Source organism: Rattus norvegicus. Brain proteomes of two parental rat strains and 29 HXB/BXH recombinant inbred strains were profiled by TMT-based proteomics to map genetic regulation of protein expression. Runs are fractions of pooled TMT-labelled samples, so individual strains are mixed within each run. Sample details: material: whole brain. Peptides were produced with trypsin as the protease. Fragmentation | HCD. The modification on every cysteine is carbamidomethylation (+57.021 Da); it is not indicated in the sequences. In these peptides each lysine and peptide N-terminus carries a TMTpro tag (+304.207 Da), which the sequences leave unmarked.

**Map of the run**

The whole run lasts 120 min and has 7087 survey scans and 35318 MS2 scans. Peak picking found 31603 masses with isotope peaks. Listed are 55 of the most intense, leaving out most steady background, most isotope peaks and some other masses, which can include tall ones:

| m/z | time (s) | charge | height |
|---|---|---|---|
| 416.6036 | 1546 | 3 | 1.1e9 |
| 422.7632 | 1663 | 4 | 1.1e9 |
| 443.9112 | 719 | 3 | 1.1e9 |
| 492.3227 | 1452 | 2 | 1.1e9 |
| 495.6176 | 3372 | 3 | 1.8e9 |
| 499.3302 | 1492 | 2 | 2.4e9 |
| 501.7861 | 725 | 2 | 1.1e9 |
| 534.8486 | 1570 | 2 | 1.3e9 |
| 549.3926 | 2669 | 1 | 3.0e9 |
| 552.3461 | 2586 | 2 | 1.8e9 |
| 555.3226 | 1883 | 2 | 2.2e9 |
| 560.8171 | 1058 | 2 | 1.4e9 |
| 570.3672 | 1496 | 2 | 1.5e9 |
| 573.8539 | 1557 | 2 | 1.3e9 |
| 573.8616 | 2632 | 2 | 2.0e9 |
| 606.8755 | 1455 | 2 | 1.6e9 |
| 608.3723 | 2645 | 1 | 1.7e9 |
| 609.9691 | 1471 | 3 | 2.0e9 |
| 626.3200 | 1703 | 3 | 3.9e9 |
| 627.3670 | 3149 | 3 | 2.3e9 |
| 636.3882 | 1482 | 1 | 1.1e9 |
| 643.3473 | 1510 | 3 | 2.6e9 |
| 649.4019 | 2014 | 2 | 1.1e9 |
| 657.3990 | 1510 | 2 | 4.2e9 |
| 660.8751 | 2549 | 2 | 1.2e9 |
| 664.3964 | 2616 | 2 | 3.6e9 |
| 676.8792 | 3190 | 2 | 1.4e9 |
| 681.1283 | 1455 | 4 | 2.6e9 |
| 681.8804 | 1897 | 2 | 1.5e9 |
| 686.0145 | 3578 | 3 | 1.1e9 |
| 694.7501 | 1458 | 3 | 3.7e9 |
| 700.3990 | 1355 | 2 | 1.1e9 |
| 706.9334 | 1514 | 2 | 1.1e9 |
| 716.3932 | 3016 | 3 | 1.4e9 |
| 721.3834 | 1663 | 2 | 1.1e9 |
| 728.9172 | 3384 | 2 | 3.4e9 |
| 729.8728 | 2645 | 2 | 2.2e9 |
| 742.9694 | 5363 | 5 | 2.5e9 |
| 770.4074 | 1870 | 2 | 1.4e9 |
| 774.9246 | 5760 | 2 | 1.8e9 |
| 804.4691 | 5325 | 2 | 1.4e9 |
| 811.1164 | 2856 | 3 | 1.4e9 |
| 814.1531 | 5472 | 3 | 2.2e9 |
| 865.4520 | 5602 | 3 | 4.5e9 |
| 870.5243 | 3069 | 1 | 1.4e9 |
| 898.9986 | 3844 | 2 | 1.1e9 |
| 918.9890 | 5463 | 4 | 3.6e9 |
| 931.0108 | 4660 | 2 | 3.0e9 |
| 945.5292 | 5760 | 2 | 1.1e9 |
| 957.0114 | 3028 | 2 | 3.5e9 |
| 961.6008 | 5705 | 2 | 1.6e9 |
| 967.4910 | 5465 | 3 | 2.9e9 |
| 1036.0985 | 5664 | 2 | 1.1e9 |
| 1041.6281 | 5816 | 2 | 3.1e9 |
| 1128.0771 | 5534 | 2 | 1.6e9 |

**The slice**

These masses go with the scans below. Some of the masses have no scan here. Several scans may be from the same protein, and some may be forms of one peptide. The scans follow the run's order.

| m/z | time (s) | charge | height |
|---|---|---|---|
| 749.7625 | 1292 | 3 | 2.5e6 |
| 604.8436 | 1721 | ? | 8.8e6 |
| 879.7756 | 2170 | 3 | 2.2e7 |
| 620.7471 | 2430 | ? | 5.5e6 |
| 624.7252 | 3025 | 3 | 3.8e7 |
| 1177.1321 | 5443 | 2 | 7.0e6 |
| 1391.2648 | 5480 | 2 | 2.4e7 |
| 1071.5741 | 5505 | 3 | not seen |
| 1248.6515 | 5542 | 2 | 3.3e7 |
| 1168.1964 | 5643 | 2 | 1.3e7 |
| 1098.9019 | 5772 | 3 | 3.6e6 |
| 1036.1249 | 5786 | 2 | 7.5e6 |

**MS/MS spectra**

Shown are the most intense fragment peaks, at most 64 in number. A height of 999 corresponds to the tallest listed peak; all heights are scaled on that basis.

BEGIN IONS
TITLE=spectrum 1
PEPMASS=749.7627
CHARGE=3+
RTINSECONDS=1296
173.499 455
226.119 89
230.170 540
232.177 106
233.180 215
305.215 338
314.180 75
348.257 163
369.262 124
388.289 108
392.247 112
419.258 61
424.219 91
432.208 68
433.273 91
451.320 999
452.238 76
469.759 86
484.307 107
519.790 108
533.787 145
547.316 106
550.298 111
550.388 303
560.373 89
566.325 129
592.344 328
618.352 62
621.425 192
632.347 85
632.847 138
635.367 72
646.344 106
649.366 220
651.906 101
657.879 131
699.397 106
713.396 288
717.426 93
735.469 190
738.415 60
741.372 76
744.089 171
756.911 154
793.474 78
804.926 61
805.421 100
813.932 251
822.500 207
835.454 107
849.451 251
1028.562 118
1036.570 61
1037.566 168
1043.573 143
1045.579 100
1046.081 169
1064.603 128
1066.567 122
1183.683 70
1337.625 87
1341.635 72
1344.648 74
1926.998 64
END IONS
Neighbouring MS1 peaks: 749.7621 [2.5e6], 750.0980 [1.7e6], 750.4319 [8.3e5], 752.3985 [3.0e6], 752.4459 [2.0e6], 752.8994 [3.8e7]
Peptide matches:
1. KTETDNQSNAVK [0.99]
Peak assignments: y1 (451.320), y2 (550.388), y3 (621.425), y4 (735.469), y5 (822.500), y7 (1064.603), b1(2+) (369.262), b3(2+) (484.307), b5 (1183.683), b5(2+) (592.344), b6(2+) (649.366), b7(2+) (713.396), b8(2+) (756.911), b9(2+) (813.932), b10(2+) (849.451), b9-H2O(2+) (804.926), b9-NH3(2+) (805.421), prec-NH3(3+) (744.089), cleaved tag (305.215)

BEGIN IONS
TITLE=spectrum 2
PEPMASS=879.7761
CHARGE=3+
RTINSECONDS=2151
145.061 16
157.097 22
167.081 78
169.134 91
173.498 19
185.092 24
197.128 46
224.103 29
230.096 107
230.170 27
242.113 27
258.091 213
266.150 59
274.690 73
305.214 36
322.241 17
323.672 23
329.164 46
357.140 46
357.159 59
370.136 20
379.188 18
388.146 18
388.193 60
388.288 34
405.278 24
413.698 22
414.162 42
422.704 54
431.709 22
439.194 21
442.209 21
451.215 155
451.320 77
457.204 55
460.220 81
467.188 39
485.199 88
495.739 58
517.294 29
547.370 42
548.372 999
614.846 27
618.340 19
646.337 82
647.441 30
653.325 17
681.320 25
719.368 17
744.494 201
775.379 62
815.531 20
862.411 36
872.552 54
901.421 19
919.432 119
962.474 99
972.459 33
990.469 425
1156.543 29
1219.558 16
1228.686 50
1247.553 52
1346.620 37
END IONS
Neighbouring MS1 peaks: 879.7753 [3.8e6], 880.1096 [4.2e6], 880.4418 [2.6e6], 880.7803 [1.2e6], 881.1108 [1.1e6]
Peptide matches:
1. M(+15.99)EEESGAPCVPSGNGAPVPK [0.90]
Peak assignments: y1 (451.320), y2 (548.372), y2(2+) (274.690), y3 (647.441), y4 (744.494), y5 (815.531), y6 (872.552), b2-CH4SO (517.294), b3-CH4SO (646.337), b4-CH4SO (775.379), b5-CH4SO (862.411), b6-CH4SO (919.432), b7-CH4SO (990.469), b9-CH4SO (1247.553), b10-CH4SO (1346.620), internal PSG-H2O (224.103), internal PSG (242.113), internal PCV (357.159), cleaved tag (305.214)

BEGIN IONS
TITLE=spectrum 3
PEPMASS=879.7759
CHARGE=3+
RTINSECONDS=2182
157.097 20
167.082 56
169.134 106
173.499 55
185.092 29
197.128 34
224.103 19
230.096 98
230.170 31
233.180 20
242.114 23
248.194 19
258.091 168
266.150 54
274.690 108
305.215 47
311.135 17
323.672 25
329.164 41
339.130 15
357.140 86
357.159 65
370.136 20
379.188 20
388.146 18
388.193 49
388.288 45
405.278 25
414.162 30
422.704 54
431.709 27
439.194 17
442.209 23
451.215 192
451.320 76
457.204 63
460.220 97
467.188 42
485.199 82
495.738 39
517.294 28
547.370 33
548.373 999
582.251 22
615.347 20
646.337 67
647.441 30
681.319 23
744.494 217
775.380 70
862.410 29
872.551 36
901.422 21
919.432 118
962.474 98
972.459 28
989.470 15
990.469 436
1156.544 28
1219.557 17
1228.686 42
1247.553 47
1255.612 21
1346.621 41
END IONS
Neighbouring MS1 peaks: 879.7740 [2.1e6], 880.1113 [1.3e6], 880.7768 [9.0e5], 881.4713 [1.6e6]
The same precursor as scan 2. The peaks in common include scan 2's y1, y2, y2(2+), y3, y4 and y6.
Peptide matches:
1. M(+15.99)EEESGAPCVPSGNGAPVPK [0.90]
Peak assignments: y1 (451.320), y2 (548.373), y2(2+) (274.690), y3 (647.441), y4 (744.494), y6 (872.551), b2-CH4SO (517.294), b3-CH4SO (646.337), b4-CH4SO (775.380), b5-CH4SO (862.410), b6-CH4SO (919.432), b7-CH4SO (990.469), b9-CH4SO (1247.553), b10-CH4SO (1346.621), internal PSG-H2O (224.103), internal PSG (242.114), internal PCV (357.159), cleaved tag (305.215)

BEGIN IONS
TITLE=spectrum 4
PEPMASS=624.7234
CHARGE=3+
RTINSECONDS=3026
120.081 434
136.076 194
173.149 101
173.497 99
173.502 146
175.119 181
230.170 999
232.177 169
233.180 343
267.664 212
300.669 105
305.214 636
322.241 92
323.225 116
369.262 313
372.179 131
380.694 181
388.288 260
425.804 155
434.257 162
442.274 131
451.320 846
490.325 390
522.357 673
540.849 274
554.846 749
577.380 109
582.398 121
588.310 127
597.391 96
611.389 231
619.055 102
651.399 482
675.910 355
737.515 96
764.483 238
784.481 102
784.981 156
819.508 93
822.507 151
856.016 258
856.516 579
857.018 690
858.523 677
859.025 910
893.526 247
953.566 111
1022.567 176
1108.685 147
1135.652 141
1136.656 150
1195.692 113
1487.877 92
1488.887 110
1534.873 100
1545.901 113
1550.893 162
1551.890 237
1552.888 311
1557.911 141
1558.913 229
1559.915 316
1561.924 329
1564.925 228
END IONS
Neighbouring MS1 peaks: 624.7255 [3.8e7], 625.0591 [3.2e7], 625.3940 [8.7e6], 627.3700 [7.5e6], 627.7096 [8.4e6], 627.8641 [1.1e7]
Peptide matches:
1. KLEEIEAK [0.99]
Peak assignments: y1 (451.320), y2 (522.357), y3 (651.399), y4 (764.483), y5 (893.526), y6 (1022.567), y7 (1135.652), b1 (737.515), b1(2+) (369.262), b2(2+) (425.804), b3(2+) (490.325), b4 (1108.685), b4(2+) (554.846), b5(2+) (611.389), b6(2+) (675.910), prec-NH3(3+) (619.055), internal LEE (372.179), cleaved tag (305.214), y7 isotope (1136.656)

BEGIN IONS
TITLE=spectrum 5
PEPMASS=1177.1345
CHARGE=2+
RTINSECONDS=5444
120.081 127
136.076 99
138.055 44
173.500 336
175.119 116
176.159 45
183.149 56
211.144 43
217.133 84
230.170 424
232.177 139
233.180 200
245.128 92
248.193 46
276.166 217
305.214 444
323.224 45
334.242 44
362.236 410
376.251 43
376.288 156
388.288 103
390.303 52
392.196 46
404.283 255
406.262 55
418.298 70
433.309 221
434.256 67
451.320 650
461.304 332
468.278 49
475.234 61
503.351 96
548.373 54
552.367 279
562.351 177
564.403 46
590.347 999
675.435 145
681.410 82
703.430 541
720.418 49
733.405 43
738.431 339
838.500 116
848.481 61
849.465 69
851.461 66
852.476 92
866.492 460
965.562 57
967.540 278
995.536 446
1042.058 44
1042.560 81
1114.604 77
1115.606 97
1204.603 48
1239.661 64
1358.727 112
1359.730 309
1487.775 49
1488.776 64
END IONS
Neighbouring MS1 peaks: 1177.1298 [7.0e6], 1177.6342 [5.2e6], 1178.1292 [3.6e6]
Peptide matches:
1. GVEIYEPFFTQGETK [0.99]
Peak assignments: y1 (451.320), y2 (552.367), y3 (681.410), y4 (738.431), y6 (967.540), y7 (1114.604), y9 (1358.727), b1 (362.236), b2 (461.304), b3 (590.347), b4 (703.430), b5 (866.492), b6 (995.536), b8 (1239.661), b10 (1487.775), y4-H2O (720.418), y5-NH3 (849.465), b5-H2O (848.481), a1 (334.242), a2 (433.309), a3 (562.351), a4 (675.435), a5 (838.500), internal PF-CO (217.133), internal PF (245.128), internal PFF (392.196), Imm-F (120.081), Imm-Y (136.076), cleaved tag (305.214), y7 isotope (1115.606), b10 isotope (1488.776)

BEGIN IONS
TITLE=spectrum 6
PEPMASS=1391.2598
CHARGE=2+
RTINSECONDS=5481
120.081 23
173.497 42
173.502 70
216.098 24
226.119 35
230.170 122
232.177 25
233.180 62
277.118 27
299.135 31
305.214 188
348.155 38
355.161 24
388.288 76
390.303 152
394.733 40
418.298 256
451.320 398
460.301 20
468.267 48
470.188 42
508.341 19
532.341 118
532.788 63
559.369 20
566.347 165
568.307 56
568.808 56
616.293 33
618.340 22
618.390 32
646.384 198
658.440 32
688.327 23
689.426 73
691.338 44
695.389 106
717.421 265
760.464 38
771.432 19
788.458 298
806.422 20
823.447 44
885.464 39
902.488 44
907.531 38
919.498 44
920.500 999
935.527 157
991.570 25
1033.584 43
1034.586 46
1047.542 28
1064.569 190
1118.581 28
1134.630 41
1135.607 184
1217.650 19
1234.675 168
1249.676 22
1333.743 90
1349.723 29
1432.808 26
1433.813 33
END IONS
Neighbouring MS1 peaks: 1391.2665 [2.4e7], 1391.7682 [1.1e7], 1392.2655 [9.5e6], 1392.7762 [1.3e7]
Peptide matches:
1. INNAAFEAVVVTNTIPQEDK [0.99]
Peak assignments: y1 (451.320), y2 (566.347), y3 (695.389), y4 (823.447), y5 (920.500), y6 (1033.584), y7 (1134.630), y9 (1349.723), b1 (418.298), b2 (532.341), b3 (646.384), b4 (717.421), b5 (788.458), b6 (935.527), b7 (1064.569), b8 (1135.607), b9 (1234.675), b10 (1333.743), b11 (1432.808), y4-NH3 (806.422), y5-H2O (902.488), b5-NH3 (771.432), b7-NH3 (1047.542), b8-NH3 (1118.581), b9-NH3 (1217.650), a1 (390.303), a3 (618.390), a4 (689.426), a5 (760.464), a6 (907.531), internal TN (216.098), internal PQ (226.119), internal FE (277.118), internal AFE (348.155), internal PQE (355.161), internal PQED (470.188), Imm-F (120.081), cleaved tag (305.214), y6 isotope (1034.586), b11 isotope (1433.813)

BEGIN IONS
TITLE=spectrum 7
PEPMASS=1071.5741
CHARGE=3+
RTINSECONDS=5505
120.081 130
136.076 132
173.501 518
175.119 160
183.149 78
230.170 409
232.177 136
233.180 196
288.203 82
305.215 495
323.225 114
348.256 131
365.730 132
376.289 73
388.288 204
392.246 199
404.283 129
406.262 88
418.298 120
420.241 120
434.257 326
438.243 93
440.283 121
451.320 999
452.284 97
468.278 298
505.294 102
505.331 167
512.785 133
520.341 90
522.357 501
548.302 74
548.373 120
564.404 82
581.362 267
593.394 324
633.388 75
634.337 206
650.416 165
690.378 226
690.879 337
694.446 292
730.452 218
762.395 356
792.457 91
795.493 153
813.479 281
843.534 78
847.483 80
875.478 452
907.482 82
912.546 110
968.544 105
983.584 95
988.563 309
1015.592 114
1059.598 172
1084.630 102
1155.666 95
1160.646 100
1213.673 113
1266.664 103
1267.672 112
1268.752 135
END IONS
Peptide matches:
1. YILTGDGAGNLFVIDENTGDIHAAK [0.90]
Peak assignments: y1 (451.320), y2 (522.357), y3 (593.394), y4 (730.452), y4(2+) (365.730), y5 (843.534), y7 (1015.592), b1 (468.278), b2 (581.362), b3 (694.446), b4 (795.493), b10 (1266.664), y2-NH3 (505.331), a1 (440.283), Imm-F (120.081), Imm-Y (136.076), cleaved tag (305.215), b10 isotope (1267.672)
Probable co-eluting peptide: EAEQILATAVYQAK (2+, m/z 1072.11): b2 (505.294), b3 (634.337), y3 (650.416), b4 (762.395), y4 (813.479), b5 (875.478), y5 (912.546), y6 (983.584), b6 (988.563), b7 (1059.598), y7 (1084.630), y8 (1155.666), b8 (1160.646), y9 (1268.752)

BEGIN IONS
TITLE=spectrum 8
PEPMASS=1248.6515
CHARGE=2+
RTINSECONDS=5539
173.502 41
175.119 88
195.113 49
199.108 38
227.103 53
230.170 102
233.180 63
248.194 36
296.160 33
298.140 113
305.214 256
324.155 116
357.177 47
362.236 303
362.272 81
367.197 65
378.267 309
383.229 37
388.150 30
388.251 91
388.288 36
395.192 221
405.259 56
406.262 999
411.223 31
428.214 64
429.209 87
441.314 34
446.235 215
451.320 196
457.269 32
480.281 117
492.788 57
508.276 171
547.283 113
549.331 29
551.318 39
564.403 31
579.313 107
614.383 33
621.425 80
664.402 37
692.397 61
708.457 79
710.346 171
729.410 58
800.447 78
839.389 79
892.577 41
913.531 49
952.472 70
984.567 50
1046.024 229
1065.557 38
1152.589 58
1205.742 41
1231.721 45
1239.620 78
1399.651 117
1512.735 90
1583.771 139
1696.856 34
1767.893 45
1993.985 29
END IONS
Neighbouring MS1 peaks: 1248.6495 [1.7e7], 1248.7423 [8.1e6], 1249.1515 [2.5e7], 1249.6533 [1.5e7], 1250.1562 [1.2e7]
Peptide matches:
1. TPPEAIALCSSLLEYTPSSR [0.99]
Peak assignments: y1 (175.119), y4 (446.235), y5 (547.283), y6 (710.346), y7 (839.389), y8 (952.472), y9 (1065.557), y10 (1152.589), y11 (1239.620), y12 (1399.651), y13 (1512.735), y14 (1583.771), y15 (1696.856), y16 (1767.893), y18 (1993.985), y19(2+) (1046.024), b1 (406.262), b4 (729.410), b5 (800.447), b6 (913.531), b7 (984.567), y4-NH3 (429.209), a1 (378.267), internal PP (195.113), internal TP (199.108), internal PE (227.103), internal PEA (298.140), internal PPE (324.155), internal PPEA (395.192), internal PEAI (411.223), internal PPEAI (508.276), internal PPEAIA (579.313), cleaved tag (305.214)

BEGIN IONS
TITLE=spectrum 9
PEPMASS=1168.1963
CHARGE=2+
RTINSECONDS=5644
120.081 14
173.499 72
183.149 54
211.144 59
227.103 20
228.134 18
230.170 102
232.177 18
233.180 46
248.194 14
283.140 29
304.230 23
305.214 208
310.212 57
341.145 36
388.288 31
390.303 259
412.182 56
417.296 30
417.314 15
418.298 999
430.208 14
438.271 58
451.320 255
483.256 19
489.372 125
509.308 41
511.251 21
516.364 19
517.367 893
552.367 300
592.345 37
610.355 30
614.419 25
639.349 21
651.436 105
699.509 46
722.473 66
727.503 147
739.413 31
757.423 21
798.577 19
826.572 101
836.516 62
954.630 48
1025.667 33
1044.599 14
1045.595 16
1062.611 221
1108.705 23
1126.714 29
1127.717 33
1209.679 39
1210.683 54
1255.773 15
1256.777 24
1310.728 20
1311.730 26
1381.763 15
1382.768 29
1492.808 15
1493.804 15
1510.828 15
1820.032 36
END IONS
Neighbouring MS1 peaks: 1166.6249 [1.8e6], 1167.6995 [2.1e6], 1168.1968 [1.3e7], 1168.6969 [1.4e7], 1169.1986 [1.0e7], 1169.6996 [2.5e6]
Peptide matches:
1. LVPLVQATFPENAVTK [0.99]
Peak assignments: y1 (451.320), y2 (552.367), y3 (651.436), y4 (722.473), y5 (836.516), y7 (1062.611), y8 (1209.679), y9 (1310.728), y10 (1381.763), b1 (418.298), b2 (517.367), b3 (614.419), b4 (727.503), b5 (826.572), b6 (954.630), b7 (1025.667), b8 (1126.714), y7-H2O (1044.599), y11-NH3 (1492.808), b8-H2O (1108.705), b9-H2O (1255.773), a1 (390.303), a2 (489.372), a4 (699.509), a5 (798.577), internal PL-CO (183.149), internal PL (211.144), internal PE (227.103), internal VQ (228.134), internal VPL (310.212), internal PEN (341.145), internal PENA (412.182), internal PLVQ (438.271), internal PLVQA (509.308), internal PENAV (511.251), internal PLVQAT (610.355), Imm-F (120.081), cleaved tag (305.214), y7-H2O isotope (1045.595), b8 isotope (1127.717), y8 isotope (1210.683), y9 isotope (1311.730), y11-NH3 isotope (1493.804)

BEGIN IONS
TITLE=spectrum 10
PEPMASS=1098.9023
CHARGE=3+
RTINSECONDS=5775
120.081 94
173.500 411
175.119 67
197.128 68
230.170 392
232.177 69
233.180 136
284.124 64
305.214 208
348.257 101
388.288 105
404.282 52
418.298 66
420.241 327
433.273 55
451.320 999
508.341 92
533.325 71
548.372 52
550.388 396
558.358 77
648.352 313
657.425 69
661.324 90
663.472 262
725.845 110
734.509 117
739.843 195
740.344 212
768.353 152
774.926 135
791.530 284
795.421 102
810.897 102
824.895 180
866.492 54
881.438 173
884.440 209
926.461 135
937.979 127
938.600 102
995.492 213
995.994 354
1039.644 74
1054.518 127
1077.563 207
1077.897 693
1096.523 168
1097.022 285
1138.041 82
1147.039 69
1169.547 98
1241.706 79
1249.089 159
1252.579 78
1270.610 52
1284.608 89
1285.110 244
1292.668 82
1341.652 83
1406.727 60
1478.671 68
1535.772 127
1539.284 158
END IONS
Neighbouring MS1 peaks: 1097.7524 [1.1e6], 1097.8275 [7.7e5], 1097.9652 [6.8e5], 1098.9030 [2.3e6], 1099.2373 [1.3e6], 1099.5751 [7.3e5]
Peptide matches:
1. DLDFMQDM(+15.99)PEGLLLDSDTFGALVK [0.90]
Peak assignments: y1 (451.320), y2 (550.388), y3 (663.472), y4 (734.509), y5 (791.530), y6 (938.600), y7 (1039.644), y9 (1241.706), b1 (420.241), b2 (533.325), b3 (648.352), b4 (795.421), b5 (926.461), b6 (1054.518), b7 (1169.547), b8-CH4SO (1252.579), b10-CH4SO (1478.671), prec-CH4SO(3+) (1077.563), internal PEG (284.124), Imm-F (120.081), cleaved tag (305.214), prec-CH4SO(3+) isotope (1077.897)

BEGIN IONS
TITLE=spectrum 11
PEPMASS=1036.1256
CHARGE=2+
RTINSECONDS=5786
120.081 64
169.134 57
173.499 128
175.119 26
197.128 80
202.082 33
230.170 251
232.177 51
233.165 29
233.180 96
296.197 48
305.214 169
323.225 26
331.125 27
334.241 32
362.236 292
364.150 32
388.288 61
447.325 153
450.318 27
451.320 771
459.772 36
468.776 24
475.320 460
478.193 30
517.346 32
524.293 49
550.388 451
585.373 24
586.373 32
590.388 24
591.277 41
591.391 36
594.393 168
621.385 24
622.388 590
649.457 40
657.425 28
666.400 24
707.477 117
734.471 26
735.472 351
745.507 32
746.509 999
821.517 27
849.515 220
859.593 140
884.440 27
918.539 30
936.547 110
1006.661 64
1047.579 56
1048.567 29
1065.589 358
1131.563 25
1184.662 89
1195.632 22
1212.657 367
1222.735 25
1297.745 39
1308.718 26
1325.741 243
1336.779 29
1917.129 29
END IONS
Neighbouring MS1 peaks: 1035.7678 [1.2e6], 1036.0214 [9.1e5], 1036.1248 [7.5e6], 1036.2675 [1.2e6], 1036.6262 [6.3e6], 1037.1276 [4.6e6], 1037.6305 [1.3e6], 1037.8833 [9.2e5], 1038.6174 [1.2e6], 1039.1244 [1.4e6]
Peptide matches:
1. GLFINSEFLPVVK [0.99]
Peak assignments: y1 (451.320), y2 (550.388), y3 (649.457), y4 (746.509), y5 (859.593), y6 (1006.661), y8 (1222.735), y9 (1336.779), b1 (362.236), b2 (475.320), b3 (622.388), b4 (735.472), b5 (849.515), b6 (936.547), b7 (1065.589), b8 (1212.657), b9 (1325.741), b6-H2O (918.539), b7-H2O (1047.579), b7-NH3 (1048.567), b8-NH3 (1195.632), b9-NH3 (1308.718), a1 (334.241), a2 (447.325), a3 (594.393), a4 (707.477), a5 (821.517), a8 (1184.662), a9 (1297.745), internal PV-CO (169.134), internal PV (197.128), internal NS (202.082), internal PVV (296.197), internal NSE (331.125), internal SEF (364.150), internal NSEF (478.193), Imm-F (120.081), cleaved tag (305.214)

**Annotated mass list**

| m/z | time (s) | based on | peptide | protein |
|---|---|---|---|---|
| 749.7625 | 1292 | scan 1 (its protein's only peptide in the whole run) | KTETDNQSNAVK | Tut4 (rests on one peptide) |
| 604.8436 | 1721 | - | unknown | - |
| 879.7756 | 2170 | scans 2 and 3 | M(+15.99)EEESGAPCVPSGNGAPVPK | Hnrnpm |
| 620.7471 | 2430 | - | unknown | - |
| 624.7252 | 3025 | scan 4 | KLEEIEAK | Ankrd17 |
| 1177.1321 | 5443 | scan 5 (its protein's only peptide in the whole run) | GVEIYEPFFTQGETK | Mdga2 (rests on one peptide) |
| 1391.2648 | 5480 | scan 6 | INNAAFEAVVVTNTIPQEDK | Prps2 |
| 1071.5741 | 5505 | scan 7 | YILTGDGAGNLFVIDENTGDIHAAK | Cdh9 |
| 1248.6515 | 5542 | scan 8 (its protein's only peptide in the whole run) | TPPEAIALCSSLLEYTPSSR | Gsk3a (rests on one peptide) |
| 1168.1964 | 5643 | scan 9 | LVPLVQATFPENAVTK | Ank1 |
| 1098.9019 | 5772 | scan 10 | DLDFMQDM(+15.99)PEGLLLDSDTFGALVK | Pip5k1c |
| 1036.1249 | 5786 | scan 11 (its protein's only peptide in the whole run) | GLFINSEFLPVVK | Anapc1 (rests on one peptide) |